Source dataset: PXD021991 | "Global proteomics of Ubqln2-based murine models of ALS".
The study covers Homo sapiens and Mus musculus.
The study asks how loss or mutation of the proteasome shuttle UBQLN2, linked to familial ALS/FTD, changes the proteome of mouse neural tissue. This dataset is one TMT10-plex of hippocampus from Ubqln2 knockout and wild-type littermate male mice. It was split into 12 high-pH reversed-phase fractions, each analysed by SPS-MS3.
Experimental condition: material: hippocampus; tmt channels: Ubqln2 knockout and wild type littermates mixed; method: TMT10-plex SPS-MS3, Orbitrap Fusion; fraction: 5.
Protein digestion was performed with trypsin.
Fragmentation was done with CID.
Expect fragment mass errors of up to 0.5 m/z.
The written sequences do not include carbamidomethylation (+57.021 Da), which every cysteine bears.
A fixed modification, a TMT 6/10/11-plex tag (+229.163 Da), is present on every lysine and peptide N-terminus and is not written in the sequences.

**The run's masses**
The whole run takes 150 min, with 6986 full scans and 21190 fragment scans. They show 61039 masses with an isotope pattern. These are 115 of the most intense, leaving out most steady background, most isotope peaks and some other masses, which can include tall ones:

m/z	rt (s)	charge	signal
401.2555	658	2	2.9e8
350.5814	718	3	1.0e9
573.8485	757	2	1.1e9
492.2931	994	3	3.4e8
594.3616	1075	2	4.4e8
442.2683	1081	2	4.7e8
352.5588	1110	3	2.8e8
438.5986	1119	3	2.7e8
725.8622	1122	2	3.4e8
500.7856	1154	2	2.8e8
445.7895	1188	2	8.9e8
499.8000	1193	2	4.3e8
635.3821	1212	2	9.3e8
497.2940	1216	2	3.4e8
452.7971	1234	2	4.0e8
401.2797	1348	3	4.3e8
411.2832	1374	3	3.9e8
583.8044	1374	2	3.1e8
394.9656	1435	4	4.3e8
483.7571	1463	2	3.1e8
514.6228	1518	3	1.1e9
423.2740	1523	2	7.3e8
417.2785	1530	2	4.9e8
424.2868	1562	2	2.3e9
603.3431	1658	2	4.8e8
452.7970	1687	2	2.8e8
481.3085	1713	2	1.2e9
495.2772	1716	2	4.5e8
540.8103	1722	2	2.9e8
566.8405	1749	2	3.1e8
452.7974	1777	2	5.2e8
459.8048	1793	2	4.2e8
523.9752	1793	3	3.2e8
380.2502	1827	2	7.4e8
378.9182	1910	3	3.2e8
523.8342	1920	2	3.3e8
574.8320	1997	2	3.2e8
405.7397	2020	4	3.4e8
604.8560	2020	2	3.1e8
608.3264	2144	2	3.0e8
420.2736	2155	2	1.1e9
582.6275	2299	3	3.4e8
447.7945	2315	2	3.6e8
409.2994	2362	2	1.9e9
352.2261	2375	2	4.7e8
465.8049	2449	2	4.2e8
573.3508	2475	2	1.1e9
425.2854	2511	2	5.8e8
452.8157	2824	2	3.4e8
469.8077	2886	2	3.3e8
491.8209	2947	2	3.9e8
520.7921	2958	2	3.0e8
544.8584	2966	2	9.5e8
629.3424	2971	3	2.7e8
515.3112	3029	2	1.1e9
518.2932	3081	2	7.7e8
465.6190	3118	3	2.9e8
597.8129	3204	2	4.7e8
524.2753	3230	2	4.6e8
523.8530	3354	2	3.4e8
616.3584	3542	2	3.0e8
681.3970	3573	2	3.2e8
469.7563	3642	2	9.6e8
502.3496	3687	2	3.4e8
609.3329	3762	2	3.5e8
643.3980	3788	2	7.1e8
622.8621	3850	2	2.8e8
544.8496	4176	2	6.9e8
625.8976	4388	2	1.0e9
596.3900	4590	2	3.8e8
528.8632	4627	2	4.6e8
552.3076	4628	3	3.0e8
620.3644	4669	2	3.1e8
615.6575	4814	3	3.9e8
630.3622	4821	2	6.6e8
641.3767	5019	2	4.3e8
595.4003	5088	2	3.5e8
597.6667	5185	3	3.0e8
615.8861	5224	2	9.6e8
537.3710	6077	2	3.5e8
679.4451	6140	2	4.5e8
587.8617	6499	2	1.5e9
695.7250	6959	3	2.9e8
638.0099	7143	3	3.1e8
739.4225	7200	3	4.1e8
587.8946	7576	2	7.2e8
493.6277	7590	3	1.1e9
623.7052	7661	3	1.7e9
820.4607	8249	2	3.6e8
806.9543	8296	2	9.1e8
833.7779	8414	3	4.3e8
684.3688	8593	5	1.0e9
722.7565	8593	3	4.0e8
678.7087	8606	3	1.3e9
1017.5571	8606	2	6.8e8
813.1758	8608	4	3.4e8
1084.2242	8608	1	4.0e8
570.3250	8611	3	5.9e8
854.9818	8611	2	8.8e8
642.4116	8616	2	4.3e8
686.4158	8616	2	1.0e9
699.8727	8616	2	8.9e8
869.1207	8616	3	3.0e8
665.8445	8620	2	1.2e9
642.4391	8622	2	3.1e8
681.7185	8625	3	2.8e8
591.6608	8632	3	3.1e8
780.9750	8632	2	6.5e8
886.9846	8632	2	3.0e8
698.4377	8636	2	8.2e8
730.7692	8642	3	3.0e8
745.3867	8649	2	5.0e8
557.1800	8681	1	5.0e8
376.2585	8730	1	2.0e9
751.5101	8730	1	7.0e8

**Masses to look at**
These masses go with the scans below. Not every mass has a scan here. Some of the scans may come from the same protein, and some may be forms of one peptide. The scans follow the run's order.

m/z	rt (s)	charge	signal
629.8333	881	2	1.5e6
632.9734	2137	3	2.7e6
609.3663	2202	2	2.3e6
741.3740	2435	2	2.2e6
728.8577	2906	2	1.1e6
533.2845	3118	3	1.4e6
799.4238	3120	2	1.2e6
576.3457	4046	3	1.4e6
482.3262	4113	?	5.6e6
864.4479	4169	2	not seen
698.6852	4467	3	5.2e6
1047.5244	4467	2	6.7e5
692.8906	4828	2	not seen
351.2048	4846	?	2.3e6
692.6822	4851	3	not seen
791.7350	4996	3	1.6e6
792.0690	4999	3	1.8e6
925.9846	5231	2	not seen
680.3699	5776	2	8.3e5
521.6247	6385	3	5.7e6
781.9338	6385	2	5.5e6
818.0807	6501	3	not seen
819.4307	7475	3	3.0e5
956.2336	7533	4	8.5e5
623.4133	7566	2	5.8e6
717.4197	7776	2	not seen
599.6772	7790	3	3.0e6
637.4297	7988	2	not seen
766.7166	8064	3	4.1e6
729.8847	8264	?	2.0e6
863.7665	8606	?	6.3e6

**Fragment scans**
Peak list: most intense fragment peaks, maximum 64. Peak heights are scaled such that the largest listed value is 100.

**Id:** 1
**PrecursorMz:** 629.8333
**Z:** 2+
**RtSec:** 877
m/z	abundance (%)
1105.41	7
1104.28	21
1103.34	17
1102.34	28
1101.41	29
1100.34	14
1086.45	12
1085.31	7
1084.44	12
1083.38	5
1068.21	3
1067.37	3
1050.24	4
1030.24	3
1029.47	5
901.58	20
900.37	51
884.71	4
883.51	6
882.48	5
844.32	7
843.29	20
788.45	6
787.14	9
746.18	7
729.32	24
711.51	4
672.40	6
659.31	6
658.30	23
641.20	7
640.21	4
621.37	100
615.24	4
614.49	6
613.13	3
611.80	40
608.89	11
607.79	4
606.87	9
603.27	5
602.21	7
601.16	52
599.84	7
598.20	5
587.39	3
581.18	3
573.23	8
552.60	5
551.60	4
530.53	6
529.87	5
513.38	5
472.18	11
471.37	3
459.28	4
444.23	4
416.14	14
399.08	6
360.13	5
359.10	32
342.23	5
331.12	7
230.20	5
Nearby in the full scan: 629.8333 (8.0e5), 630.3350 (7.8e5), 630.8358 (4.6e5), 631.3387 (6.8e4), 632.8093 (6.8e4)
Candidate peptides: {"EIEQNGPSR": "very strong, 99%"}
Source protein: Transmembrane and coiled-coil domains protein 2 (Tmcc2, Q80W04)
Peak identities:
b3	601.16
y8	900.37
y3 or b1	359.10
b4	729.32
y6	658.30
b5	843.29
y4	416.14
b8	1084.44
b2	472.18
y7	787.14
a3	573.23
b5 isotope	844.32
y6-NH3	641.20
a1	331.12
b8 isotope	1085.31
b3 isotope	602.21
y4-NH3	399.08
y6 isotope	659.31
y6-H2O	640.21
a2	444.23
b8-NH3	1067.37

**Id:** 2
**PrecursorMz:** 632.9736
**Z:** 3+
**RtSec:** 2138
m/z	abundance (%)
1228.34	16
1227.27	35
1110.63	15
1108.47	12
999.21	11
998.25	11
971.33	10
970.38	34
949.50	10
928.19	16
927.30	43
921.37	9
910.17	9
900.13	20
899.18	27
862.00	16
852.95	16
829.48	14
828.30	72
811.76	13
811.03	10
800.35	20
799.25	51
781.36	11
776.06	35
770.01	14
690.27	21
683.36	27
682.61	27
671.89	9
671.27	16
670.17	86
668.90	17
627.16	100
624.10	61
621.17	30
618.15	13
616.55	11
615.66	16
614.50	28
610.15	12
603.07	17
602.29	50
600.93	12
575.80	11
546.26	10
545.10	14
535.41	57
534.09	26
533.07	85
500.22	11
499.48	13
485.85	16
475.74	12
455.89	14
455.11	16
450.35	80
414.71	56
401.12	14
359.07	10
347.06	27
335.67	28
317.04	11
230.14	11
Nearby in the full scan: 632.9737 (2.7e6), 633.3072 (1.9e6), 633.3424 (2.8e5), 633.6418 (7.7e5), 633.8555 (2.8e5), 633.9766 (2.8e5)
Candidate peptides: {"EWGPEAAQEHGEATR": "very strong, 99%"}
Source protein: non-specific serine/threonine protein kinase (Lmtk3, A0A3B2WCD2)
Peak identities:
p-H2O+++	627.16
y6	670.17
y5	533.07
b6++	450.35
b5	828.30
y10++	535.41
b5++	414.71
y7	799.25
b3	602.29
y8	927.30
b12++	776.06
b7	970.38
b9++	614.50
y6++	335.67
b10++	682.61
y3	347.06
b6	899.18
y5 isotope	534.09
y7 isotope	800.35
b14-H2O++	852.95
b7++	485.85
b14++	862.00
y8 isotope	928.19
b2	545.10
y14++	770.01
b5 isotope	829.48
y9++	499.48
b13++	811.76
y9	998.25
b1	359.07
b7 isotope	971.33

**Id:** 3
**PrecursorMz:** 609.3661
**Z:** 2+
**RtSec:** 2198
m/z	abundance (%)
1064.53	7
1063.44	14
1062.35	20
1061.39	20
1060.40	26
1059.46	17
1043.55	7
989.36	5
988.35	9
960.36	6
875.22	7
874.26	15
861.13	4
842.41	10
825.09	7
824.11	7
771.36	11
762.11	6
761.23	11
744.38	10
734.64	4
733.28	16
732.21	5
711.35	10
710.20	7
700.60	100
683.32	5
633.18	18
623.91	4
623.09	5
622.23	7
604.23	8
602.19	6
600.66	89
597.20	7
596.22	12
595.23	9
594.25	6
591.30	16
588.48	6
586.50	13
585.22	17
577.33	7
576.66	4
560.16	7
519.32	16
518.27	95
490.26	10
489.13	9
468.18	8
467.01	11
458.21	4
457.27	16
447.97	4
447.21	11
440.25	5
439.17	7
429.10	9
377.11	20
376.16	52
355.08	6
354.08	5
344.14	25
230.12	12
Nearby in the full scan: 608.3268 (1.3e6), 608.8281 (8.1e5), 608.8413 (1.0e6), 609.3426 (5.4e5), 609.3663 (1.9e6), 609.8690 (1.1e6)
Candidate peptides: {"NLQDAAK": "very strong, 99%"}
Source protein: Nesprin-1 (Syne1, Q6ZWR6)
Peak identities:
y3	518.27
p-H2O++	600.66
y1	376.16
b1	344.14
y4	633.18
b3	585.22
y3 isotope	519.32
b2	457.27
y5	761.23
b5	771.36
y2	447.21
b6	842.41
y5-NH3	744.38
b2-H2O	439.17
y5 isotope	762.11
b4-NH3	683.32
b2 isotope	458.21

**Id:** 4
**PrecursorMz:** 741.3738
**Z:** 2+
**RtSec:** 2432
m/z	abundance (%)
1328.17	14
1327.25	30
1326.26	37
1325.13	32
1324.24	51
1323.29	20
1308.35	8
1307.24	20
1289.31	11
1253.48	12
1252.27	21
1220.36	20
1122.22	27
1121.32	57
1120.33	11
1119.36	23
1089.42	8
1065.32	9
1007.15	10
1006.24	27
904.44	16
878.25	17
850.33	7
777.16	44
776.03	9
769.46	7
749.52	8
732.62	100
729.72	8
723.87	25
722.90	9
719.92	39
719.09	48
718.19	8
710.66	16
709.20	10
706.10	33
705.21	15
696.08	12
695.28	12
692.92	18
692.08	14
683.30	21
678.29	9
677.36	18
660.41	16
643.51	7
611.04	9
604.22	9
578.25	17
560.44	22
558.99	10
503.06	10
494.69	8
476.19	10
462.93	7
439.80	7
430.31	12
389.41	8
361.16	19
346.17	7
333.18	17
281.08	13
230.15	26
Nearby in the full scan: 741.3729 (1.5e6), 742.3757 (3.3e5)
Candidate peptides: {"MGCQATQLTSR": "very strong, 99%"}
Source protein: Nesprin-1 (Syne1, Q6ZWR6)
Peak identities:
p-H2O++	732.62
y10	1121.32
b5	777.16
b4	706.10
b7	1006.24
y10 isotope	1122.22
b8	1119.36
b9	1220.36
b1	361.16
b6	878.25
y6	705.21
b8 isotope	1120.33
y4	476.19
b7 isotope	1007.15
y5	604.22
a6	850.33

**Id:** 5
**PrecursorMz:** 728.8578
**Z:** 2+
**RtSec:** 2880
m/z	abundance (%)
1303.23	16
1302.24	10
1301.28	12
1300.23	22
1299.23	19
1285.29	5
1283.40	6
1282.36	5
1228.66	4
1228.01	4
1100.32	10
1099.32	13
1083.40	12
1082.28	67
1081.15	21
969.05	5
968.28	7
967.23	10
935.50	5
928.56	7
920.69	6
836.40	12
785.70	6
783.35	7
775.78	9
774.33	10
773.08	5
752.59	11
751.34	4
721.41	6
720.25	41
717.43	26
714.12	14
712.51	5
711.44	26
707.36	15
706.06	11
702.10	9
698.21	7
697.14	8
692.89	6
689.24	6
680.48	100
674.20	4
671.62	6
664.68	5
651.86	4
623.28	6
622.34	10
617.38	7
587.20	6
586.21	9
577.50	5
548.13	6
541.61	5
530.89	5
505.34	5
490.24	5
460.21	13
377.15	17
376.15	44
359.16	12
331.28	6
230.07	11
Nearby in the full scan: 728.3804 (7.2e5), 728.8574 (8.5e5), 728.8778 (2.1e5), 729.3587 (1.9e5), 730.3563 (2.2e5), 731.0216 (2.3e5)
Candidate peptides: {"EMSEEMDK": "very strong, 98%"}
Source protein: Nesprin-1 (Syne1, Q6ZWR6)
Peak identities:
y1	376.15
b7	1081.15
b1	359.16
b4	706.06
y6	967.23
y3	622.34
y6 isotope	968.28
b2	490.24
y4	751.34

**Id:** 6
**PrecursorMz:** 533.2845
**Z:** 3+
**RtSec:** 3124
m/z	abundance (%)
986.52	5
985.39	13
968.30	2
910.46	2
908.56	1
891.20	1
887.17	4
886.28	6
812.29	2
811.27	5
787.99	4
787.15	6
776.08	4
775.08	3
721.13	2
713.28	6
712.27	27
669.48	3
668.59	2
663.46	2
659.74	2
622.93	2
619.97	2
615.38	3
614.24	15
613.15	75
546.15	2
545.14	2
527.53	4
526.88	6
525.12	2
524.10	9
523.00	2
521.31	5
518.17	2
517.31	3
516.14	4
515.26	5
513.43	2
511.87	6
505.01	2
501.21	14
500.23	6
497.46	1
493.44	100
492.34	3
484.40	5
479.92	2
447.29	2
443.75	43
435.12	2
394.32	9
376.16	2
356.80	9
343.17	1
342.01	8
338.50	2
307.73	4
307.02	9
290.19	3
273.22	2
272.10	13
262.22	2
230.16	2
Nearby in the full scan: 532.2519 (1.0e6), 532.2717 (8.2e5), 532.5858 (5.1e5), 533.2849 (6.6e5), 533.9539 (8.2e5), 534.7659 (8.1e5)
Candidate peptides: {"SVENQVVPEDPR": "very strong, 99%"}
Source protein: Kinase D-interacting substrate of 220 kDa (Kidins220, E9Q9B7)
Peak identities:
b7++	493.44
y5	613.15
b6++	443.75
y6	712.27
y5 isotope	614.24
b7	985.39
y2	272.10
b5++	394.32
y5++	307.02
y6++	356.80
b5	787.15
b6	886.28
y6 isotope	713.28
y7	811.27
b7 isotope	986.52
b5 isotope	787.99
b6 isotope	887.17
y7 isotope	812.29

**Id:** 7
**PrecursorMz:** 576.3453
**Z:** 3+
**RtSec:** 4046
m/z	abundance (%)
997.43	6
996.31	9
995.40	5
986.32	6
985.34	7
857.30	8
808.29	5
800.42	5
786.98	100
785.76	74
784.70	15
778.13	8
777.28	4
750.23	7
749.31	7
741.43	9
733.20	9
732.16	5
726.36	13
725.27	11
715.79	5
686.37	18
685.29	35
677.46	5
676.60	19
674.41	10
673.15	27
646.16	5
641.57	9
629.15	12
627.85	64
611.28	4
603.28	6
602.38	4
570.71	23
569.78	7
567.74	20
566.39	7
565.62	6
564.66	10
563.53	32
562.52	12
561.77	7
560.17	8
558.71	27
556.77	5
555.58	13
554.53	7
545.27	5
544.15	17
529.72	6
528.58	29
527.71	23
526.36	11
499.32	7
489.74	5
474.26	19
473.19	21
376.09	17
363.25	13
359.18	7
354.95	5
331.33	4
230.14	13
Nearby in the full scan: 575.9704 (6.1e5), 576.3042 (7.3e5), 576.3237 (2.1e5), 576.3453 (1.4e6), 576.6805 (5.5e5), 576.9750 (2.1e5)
Candidate peptides: {"ENAELAQPLRK": "very strong, 98%"}
Source protein: Afadin (Afdn, Q9QZQ1)
Peak identities:
y9++	627.85
y10++	685.29
b4	673.15
y7++	527.71
b2	473.19
b10++ or y10-NH3++	676.60
y1	376.09
b3	544.15
y4-NH3	725.27
b6	857.30
b7	985.34
b3 isotope	545.27

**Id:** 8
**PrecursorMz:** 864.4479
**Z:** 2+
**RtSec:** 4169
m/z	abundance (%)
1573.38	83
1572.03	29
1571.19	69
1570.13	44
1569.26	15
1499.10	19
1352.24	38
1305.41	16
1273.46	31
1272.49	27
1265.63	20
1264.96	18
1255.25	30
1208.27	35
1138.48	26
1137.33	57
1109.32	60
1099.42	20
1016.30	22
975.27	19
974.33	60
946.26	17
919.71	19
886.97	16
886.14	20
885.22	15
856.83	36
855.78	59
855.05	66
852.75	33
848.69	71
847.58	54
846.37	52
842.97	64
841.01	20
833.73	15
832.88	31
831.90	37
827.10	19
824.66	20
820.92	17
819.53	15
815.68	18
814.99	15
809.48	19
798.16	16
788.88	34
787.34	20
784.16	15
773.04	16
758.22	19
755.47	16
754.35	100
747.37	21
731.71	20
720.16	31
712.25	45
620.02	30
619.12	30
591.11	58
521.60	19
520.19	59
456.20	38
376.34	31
Candidate peptides: {"PEQQMMYAGSK": "very strong, 99%"}
Source protein: Glia maturation factor beta (Gmfb, Q9CQI3) (or a close relative)
Peak identities:
y5	754.35
p-H2O++	855.05
b6	974.33
y3	520.19
y4	591.11
b7	1137.33
b4	712.25
b2	456.20
b8	1208.27
y1	376.34
y9	1272.49
b7 isotope	1138.48
y7	1016.30
b9	1265.63
b6 isotope	975.27
y5 isotope	755.47
y6	885.22

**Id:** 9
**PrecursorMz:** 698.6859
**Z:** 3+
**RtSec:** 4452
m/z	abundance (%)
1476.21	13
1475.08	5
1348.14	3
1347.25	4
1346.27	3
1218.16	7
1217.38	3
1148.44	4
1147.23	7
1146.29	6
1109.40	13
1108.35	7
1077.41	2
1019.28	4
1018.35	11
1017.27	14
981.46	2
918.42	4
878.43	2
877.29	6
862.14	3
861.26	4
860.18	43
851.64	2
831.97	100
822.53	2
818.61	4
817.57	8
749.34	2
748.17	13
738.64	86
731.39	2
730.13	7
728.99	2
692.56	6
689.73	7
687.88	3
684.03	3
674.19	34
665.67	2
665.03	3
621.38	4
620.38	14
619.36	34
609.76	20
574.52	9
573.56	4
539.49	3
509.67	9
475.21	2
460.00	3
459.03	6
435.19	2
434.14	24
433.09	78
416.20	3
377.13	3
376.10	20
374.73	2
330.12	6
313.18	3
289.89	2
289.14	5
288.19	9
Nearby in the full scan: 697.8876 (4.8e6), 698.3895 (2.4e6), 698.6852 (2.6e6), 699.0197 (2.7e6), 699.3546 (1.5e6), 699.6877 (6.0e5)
Candidate peptides: {"TTGEENGVEAEEWGK": "very strong, 99%"}
Source protein: Dynamin-1-like protein (Dnm1l, Q8K1M6)
Peak identities:
y13++	831.97
y11++ or b12++	738.64
y2	433.09
b14++	860.18
y3	619.36
y10++ or b11++	674.19
y2 isotope	434.14
y1	376.10
b10++	609.76
b8	1017.27
y3 isotope	620.38
y4	748.17
b8 isotope	1018.35
b8++	509.67
y5	877.29
b9	1146.29
b9++	573.56
b7	918.42
y1 isotope	377.13
b10	1217.38
y2-NH3	416.20
y4 isotope	749.34
y5 isotope	878.43
y7	1077.41

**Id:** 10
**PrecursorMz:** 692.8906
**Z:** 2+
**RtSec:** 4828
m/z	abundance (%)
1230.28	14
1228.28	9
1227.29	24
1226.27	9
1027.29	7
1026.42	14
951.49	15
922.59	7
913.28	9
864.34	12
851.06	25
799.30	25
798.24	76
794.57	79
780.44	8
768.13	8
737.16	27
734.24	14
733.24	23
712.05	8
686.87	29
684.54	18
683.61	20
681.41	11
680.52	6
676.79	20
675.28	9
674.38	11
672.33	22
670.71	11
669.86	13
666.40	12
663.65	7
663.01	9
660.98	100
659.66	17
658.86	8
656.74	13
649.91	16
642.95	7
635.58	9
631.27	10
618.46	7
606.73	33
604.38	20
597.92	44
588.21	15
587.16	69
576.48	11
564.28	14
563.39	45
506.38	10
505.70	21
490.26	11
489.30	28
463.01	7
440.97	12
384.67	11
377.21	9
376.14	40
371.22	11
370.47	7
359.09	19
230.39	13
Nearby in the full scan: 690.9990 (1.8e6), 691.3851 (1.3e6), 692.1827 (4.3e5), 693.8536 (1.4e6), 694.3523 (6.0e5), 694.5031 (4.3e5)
Candidate peptides: {"ELDSFTSK": "very strong, 99%"}
Source protein: Nesprin-1 (Syne1, Q6ZWR6)
Peak identities:
y5	798.24
b3	587.16
y1	376.14
y5 isotope	799.30
p-H2O++	683.61
b1	359.09
b3 isotope	588.21
y7	1026.42
b4	674.38
y1 isotope	377.21
y6	913.28
y2	463.01
y7 isotope	1027.29
b6	922.59

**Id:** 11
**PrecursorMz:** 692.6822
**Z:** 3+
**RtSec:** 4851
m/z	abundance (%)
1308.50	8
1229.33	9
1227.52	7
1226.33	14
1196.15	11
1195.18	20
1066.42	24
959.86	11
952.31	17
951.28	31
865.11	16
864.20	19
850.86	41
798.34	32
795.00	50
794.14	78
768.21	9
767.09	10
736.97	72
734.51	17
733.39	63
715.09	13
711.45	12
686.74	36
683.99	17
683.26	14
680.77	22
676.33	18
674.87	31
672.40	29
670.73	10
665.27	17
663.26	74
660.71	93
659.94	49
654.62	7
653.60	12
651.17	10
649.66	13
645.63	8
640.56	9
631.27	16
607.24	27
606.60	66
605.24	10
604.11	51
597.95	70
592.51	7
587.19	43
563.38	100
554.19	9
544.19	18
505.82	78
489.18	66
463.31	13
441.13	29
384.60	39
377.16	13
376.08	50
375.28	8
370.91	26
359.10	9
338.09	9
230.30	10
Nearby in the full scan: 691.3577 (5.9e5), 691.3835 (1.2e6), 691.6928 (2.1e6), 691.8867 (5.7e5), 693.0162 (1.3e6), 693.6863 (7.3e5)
Candidate peptides: {"EGQSHLEDSMEDLK": "very strong, 99%"}
Source protein: Transmembrane and coiled-coil domains protein 2 (Tmcc2, Q80W04)
Peak identities:
b8++	563.38
b7++	505.82
b12++	794.14
b10-H2O++	663.26
b11++	736.97
y8++ or b9-H2O++	597.95
b9++	606.60
y2	489.18
y4	733.39
y3	604.11
y1	376.08
b13++	850.86
b5++	384.60
p-H2O+++	686.74
y6	951.28
b10++	672.40
b6++	441.13
y7	1066.42
y5 or b6-NH3	864.20
b3	544.19
y4 isotope	734.51
y6 isotope	952.31
b4	631.27
y1 isotope	377.16
y11++	767.09
y3 isotope	605.24
b1	359.10
b8-H2O++ or y12+++	554.19
y9	1308.50
y9-H2O++	645.63

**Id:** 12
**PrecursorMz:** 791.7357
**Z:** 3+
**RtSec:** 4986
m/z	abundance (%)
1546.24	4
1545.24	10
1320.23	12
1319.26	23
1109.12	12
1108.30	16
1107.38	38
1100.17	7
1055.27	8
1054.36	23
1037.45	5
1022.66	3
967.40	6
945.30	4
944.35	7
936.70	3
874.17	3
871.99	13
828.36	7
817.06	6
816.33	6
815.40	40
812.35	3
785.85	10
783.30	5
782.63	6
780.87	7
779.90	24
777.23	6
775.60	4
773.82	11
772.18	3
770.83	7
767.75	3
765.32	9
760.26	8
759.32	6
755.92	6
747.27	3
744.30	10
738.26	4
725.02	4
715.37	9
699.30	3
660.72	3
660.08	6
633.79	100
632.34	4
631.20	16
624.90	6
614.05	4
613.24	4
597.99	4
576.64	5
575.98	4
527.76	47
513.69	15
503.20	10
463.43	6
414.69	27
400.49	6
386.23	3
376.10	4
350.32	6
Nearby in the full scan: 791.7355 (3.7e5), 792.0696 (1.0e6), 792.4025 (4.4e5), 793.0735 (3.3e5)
Candidate peptides: {"RPSEEPEPDYEAIQTLNR": "very strong, 99%"}
Source protein: Phosphoprotein associated with glycosphingolipid-enriched microdomains 1 (Pag1, Q3U1F9)
Peak identities:
b9++	633.79
b7++	527.76
y7 or b12++	815.40
y9	1107.38
b5++	414.69
b11++	779.90
b7	1054.36
y5	631.20
y9 isotope	1108.30
b13++	871.99
y13++	773.82
y4	503.20
y6	744.30
p-H2O+++	785.85
b10++	715.37
b7 isotope	1055.27
b11-H2O++	770.83
y8	944.35
b5	828.36
b7-NH3	1037.45
y8 isotope	945.30
y5-H2O	613.24
y5 isotope	632.34
b1	386.23
b4	699.30
y11++	660.72

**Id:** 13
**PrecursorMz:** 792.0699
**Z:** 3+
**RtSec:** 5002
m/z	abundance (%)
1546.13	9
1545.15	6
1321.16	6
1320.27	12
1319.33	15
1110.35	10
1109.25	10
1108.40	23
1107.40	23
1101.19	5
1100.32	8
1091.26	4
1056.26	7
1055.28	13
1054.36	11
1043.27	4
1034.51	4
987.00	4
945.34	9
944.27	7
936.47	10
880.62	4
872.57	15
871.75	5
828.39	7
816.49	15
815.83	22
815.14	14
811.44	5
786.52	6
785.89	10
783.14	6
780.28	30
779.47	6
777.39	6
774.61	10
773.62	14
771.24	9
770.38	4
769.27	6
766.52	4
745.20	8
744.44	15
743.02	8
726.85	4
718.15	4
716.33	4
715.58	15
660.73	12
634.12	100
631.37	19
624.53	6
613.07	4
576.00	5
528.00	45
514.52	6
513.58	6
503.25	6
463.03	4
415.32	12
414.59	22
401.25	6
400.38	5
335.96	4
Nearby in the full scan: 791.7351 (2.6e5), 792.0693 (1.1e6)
Candidate peptides: {"RPSEEPEPDYEAIQTLNR via the M+1 peak": "very strong, 98%"}
Source protein: Phosphoprotein associated with glycosphingolipid-enriched microdomains 1 (Pag1, Q3U1F9)
Peak identities:
b9++	634.12
b7++	528.00
b11++	780.28
y9	1107.40
b5++	414.59
b12++	815.83
y5	631.37
y6	744.44
y11	1319.33
b10++ or y12-H2O++	715.58
y13++	773.62
y11 isotope	1320.27
y11++	660.73
b7	1054.36
p-H2O+++	785.89
b11-NH3++ or b11-H2O++	771.24
b5	828.39
y8	944.27
y4	503.25
b13++	871.75
b6++	463.03

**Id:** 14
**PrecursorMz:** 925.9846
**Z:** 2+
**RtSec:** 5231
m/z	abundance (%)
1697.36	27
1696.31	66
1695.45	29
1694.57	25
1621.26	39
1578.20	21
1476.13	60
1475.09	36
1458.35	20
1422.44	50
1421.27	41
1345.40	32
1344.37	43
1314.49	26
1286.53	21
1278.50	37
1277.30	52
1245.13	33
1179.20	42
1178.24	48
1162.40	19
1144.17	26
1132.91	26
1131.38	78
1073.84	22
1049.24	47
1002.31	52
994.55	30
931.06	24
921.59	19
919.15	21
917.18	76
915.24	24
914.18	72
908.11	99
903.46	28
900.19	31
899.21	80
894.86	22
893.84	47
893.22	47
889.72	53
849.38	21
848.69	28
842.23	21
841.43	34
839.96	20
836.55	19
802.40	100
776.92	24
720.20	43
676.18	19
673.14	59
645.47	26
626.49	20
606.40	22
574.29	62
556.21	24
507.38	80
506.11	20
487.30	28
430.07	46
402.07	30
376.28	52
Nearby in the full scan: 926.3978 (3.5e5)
Candidate peptides: {"AEGSVEEAENVMK": "very strong, 99%"}
Source protein: Nesprin-1 (Syne1, Q6ZWR6)
Peak identities:
b6	802.40
y2	507.38
b9	1131.38
p-H2O++	917.18
b4	574.29
b5	673.14
b8	1002.31
y1	376.28
y9	1277.30
y8	1178.24
y7	1049.24
b2	430.07
y4	720.20
b11	1344.37
y8 isotope	1179.20
y11	1421.27
b11 isotope	1345.40
a2	402.07
b3	487.30
b7	931.06
b4-H2O	556.21
y3	606.40
y5	849.38
b12-NH3	1458.35

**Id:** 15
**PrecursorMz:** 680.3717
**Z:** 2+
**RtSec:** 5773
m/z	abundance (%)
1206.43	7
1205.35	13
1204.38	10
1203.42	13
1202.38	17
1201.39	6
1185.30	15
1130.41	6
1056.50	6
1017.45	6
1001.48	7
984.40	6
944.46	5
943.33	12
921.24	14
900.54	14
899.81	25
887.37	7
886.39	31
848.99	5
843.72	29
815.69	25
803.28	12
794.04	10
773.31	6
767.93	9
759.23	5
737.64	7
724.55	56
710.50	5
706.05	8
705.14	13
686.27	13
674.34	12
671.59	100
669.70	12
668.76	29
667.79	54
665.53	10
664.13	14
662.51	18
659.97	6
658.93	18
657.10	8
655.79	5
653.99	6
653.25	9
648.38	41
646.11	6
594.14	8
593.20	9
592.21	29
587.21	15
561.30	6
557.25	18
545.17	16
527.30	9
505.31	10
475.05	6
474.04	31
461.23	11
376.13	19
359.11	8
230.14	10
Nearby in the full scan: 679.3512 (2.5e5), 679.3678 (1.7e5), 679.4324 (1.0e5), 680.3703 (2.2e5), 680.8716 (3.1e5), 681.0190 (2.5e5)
Candidate peptides: {"EDLVEQLER": "very strong, 99%"}
Source protein: Coiled-coil domain containing 149 (Ccdc149, F6V035)
Peak identities:
p-H2O++	671.59
b2	474.04
y7	886.39
y4	545.17
b3	587.21
b4	686.27
b6	943.33
y5	674.34
b1	359.11
y8	1001.48
y7 isotope	887.37
b2 isotope	475.05
y8-NH3	984.40
b7	1056.50
y6	773.31
b6 isotope	944.46

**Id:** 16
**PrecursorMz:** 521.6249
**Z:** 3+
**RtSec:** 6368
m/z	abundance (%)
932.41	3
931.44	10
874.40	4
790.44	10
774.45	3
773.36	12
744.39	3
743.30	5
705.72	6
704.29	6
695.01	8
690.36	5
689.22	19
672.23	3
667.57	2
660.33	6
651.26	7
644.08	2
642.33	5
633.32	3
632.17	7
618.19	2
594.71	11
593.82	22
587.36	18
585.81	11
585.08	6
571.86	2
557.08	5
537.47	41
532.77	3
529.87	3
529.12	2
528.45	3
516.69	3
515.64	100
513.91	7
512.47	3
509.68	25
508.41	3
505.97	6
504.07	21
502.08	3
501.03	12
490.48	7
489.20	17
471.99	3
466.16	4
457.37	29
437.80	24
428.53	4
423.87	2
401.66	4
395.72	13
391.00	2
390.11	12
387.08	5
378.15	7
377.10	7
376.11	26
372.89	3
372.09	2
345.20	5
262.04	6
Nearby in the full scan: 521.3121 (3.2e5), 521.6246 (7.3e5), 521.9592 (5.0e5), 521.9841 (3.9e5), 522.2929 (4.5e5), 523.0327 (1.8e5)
Candidate peptides: {"LESTLTGLEQSR": "very strong, 99%"}
Source protein: Nesprin-1 (Syne1, Q6ZWR6)
Peak identities:
p-H2O+++	515.64
y10-H2O++	537.47
b7-H2O++	457.37
b6++	437.80
y6	689.22
b9++	587.36
y7++	395.72
y3	390.11
b5	773.36
y7	790.44
b7	931.44
b11++	695.01
b10++	651.26
y5	632.17
b4	660.33
y2	262.04
y6++	345.20
y6 isotope	690.36
b6	874.40
b7++	466.16
y5 isotope	633.32
b7 isotope	932.41
b5 isotope	774.45
y3 isotope	391.00
y3-H2O	372.09

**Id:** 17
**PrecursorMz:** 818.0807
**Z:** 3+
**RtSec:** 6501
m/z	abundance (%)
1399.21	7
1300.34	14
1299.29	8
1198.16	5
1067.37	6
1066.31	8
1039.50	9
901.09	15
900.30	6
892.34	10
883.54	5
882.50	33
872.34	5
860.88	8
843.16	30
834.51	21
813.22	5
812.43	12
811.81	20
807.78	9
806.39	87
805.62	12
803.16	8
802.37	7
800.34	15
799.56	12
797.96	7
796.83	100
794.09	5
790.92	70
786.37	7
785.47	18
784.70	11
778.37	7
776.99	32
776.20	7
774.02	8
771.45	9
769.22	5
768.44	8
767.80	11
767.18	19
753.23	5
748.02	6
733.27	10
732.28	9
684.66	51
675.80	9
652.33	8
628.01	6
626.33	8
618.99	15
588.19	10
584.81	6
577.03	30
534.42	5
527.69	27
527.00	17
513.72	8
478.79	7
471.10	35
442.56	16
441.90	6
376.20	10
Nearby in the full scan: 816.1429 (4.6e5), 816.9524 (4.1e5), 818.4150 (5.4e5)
Candidate peptides: no reliable match

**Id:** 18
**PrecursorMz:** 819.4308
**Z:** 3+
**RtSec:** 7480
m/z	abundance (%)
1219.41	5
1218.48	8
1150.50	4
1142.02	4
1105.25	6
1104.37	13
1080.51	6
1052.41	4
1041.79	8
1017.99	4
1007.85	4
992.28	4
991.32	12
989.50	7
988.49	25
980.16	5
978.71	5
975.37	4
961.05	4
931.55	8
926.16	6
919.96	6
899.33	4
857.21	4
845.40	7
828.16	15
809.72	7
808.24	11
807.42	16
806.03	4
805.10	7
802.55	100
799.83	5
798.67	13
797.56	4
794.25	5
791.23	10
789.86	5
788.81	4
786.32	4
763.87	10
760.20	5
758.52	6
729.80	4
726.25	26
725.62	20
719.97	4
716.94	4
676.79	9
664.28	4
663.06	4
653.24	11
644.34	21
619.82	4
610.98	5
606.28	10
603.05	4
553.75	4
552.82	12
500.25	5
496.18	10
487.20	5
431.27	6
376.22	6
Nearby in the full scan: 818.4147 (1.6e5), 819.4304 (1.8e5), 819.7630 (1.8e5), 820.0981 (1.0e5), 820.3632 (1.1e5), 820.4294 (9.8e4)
Candidate peptides: {"AAQYQSLLNSYGEPVDDK": "very strong, 99%"}
Source protein: Dynamin-1-like protein (Dnm1l, Q8K1M6)
Peak identities:
y5	802.55
y7	988.49
b10-H2O++	644.34
b13++	828.16
b8	1104.37
b7	991.32
b8++	552.82
b10++	653.24
b5	791.23
b7++	496.18
b12++	763.87
y3	606.28
y10++	676.79
b9	1218.48
y6	931.55
y7 isotope	989.50
y1	376.22
b8 isotope	1105.25
b9 isotope	1219.41
y12++	789.86
b3	500.25
y9++	619.82
b7 isotope	992.28

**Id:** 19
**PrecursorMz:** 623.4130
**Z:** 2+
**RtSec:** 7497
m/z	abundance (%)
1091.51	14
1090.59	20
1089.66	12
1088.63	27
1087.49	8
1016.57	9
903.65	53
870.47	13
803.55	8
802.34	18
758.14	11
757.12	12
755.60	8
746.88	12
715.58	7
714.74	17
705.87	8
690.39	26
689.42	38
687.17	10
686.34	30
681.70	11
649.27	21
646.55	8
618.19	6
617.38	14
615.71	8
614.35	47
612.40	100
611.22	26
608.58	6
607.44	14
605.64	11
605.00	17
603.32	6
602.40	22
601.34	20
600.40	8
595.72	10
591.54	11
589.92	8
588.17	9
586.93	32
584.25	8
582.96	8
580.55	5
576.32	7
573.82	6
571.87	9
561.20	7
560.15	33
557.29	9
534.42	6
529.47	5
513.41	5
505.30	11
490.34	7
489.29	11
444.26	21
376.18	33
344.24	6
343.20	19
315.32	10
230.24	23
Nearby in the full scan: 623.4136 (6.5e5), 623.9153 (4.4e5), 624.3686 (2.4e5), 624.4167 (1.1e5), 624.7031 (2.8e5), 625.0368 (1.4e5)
Candidate peptides: {"LTLEALK": "very strong, 99%"}
Source protein: Arpin (Arpin, Q9D0A3)
Peak identities:
y6	903.65
p-H2O++	614.35
y4	689.42
y1	376.18
y3	560.15
b4	686.34
b2	444.26
b1	343.20
y5	802.34
b6	870.47
y2	489.29
b4 isotope	687.17
a1	315.32
b3	557.29
y3 isotope	561.20
a3	529.47

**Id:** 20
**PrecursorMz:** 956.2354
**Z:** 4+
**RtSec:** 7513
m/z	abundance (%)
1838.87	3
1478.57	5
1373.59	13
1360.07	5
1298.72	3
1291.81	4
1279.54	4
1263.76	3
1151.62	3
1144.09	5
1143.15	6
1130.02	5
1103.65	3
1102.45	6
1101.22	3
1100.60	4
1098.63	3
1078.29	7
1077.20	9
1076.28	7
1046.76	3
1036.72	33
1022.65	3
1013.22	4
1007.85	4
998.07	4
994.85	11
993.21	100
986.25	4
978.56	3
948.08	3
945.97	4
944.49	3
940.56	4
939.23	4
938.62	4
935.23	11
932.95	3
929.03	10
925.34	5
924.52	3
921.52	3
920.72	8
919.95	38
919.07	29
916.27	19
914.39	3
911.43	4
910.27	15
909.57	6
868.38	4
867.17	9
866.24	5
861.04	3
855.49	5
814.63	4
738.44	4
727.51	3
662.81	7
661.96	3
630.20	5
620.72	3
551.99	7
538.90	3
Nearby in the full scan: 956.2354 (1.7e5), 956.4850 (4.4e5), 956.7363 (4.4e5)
Candidate peptides: {"ITSVSTGNLCTEEQSPPPRPEAYPIPTQ(deam)TYTR via the M+1 peak": "weak, 45%", "ITSVSTGNLCTEEQSPPPRPEAYPIPTQTYTR via the M+2 peak": "very weak, 15%", "something else": "weak, 40%"}
Either deamidation, or the instrument picked a heavier isotope.
Source protein: Afadin (Afdn, Q9QZQ1), if the peptide is right
Peak identities (first sequence):
y17++	993.21
y18++	1036.72
b15++	919.07
y16-H2O++	935.23
y9	1077.20
y7	867.17
y9 isotope	1078.29
b9	1102.45
y23++	1360.07
b4	630.20
y19++	1100.60
y16++	944.49
y10++	620.72
b9 isotope	1103.65

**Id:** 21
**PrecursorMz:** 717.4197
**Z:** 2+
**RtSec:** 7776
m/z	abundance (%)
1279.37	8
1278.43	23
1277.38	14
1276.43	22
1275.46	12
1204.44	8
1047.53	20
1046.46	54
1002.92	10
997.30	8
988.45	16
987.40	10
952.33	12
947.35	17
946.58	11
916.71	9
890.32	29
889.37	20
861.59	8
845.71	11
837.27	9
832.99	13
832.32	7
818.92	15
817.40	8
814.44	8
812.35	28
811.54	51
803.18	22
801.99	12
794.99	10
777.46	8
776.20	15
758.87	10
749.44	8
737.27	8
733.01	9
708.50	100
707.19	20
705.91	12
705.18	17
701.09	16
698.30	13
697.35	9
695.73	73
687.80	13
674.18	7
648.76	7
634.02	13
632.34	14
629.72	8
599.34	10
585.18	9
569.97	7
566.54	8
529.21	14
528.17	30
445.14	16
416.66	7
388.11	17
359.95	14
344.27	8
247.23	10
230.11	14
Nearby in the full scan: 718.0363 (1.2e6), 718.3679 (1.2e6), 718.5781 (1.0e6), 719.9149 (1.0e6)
Candidate peptides: {"GTPFSLGVALSR": "strong, 90%"}
Source protein: Voltage-dependent calcium channel subunit alpha-2/delta-3 (Cacna2d3, Q9Z1L5)
Peak identities:
p-H2O++	708.50
y10	1046.46
y5-NH3	528.17
b7	889.37
y10 isotope	1047.53
b2	388.11
b8	988.45
b4	632.34
y7-NH3	698.30
y7-H2O	697.35
y6-NH3	585.18
b6-H2O	814.44
b6	832.32

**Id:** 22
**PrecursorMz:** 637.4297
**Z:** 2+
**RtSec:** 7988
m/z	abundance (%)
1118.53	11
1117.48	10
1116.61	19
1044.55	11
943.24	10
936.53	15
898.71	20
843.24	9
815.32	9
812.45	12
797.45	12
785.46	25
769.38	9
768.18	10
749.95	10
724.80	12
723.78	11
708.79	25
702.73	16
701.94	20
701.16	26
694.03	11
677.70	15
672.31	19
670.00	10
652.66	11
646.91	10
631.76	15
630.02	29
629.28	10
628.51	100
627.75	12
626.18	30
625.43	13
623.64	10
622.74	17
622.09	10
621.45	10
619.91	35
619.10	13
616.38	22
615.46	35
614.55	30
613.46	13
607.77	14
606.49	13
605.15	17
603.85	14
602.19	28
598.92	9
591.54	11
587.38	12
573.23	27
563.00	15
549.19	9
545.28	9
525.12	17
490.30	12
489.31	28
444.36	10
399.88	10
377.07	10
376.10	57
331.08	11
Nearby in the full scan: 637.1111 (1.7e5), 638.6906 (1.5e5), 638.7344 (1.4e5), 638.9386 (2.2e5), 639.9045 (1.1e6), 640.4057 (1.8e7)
Candidate peptides: {"TLEVLLK": "very strong, 99%"}
Source protein: Nesprin-1 (Syne1, Q6ZWR6)
Peak identities:
p-H2O++	628.51
y1	376.10
y2	489.31
y3	602.19
b3	573.23
b5	785.46
b4	672.31
y2 isotope	490.30
b1	331.08
b2	444.36
y1 isotope	377.07
a3	545.28

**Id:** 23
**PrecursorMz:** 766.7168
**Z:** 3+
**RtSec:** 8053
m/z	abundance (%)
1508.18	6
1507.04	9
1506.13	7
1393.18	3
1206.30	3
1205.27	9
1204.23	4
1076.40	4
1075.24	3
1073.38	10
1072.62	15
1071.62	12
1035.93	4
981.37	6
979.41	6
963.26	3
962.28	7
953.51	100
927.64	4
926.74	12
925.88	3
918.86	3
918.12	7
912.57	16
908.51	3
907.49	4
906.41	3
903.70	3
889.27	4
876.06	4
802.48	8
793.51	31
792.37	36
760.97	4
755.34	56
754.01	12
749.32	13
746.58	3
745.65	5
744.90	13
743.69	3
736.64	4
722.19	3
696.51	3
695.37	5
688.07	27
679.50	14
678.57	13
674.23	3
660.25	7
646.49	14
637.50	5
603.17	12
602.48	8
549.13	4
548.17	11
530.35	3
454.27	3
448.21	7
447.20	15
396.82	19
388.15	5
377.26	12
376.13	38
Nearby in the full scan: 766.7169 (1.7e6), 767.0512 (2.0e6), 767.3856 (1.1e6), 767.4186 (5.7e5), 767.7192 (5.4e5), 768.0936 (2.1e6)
Candidate peptides: {"QDYFEYESTNPFTAK": "very strong, 99%"}
Source protein: Rab11 family-interacting protein 2 (Rab11fip2, G3XA57)
Peak identities:
a4	755.34
y1	376.13
y5	792.37
y5++	396.82
b5	912.57
y2	447.20
b8++	646.49
b10-H2O++	744.90
y11-H2O++	749.32
b13++	926.74
b7++ or y9-H2O++	603.17
b10++	754.01
y1 isotope	377.26
y3	548.17
b11++	802.48
y4	695.37
y3 isotope	549.13
b12++	876.06
b6	1075.24
y3-H2O	530.35
y4 isotope	696.51
y6	906.41

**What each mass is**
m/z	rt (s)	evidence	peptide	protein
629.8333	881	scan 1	EIEQNGPSR	Tmcc2
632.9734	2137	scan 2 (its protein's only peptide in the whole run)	EWGPEAAQEHGEATR	Lmtk3 (rests on one peptide)
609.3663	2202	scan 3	NLQDAAK	Syne1
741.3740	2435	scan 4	MGCQATQLTSR	Syne1
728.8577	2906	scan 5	EMSEEMDK	Syne1
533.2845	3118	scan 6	SVENQVVPEDPR	Kidins220
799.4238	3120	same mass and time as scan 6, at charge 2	SVENQVVPEDPR	Kidins220
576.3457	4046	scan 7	ENAELAQPLRK	Afdn
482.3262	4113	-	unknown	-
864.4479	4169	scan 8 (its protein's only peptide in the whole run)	PEQQMMYAGSK	Gmfb (or a close relative) (rests on one peptide)
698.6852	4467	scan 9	TTGEENGVEAEEWGK	Dnm1l
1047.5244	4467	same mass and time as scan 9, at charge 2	TTGEENGVEAEEWGK	Dnm1l
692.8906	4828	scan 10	ELDSFTSK	Syne1
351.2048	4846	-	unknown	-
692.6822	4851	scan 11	EGQSHLEDSMEDLK	Tmcc2
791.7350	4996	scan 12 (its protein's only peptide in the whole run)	RPSEEPEPDYEAIQTLNR	Pag1 (rests on one peptide)
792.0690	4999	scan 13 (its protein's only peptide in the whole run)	RPSEEPEPDYEAIQTLNR via the M+1 peak	Pag1 (rests on one peptide)
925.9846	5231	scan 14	AEGSVEEAENVMK	Syne1
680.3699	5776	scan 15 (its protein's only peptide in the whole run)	EDLVEQLER	Ccdc149 (rests on one peptide)
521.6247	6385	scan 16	LESTLTGLEQSR	Syne1
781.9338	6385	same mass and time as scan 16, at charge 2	LESTLTGLEQSR	Syne1
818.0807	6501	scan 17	unknown	-
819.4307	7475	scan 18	AAQYQSLLNSYGEPVDDK	Dnm1l
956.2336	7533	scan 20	ITSVSTGNLCTEEQSPPPRPEAYPIPTQ(deam)TYTR via the M+1 peak (only a guess)	Afdn, if the peptide is right
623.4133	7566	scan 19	LTLEALK	Arpin
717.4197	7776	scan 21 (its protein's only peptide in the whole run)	GTPFSLGVALSR	Cacna2d3 (rests on one peptide)
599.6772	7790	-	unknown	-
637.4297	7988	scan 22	TLEVLLK	Syne1
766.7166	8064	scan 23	QDYFEYESTNPFTAK	Rab11fip2
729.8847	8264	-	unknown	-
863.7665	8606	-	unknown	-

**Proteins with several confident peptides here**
- Scans 1 and 11: 2 peptides of Transmembrane and coiled-coil domains protein 2 (Tmcc2, Q80W04). These scans cover residues 360-368 and 525-538 of its 706 residues.
- Scans 3, 4, 5, 10, 14, 16 and 22: 7 peptides of Nesprin-1 (Syne1, Q6ZWR6). These scans cover residues 573-585, 1315-1326, 2139-2146, 3673-3683, 3747-3753, 5624-5630 and 6431-6438 of its 8799 residues.
- Scans 9 and 18: 2 peptides of Dynamin-1-like protein (Dnm1l, Q8K1M6). These scans cover residues 78-92 and 312-329 of its 736 residues.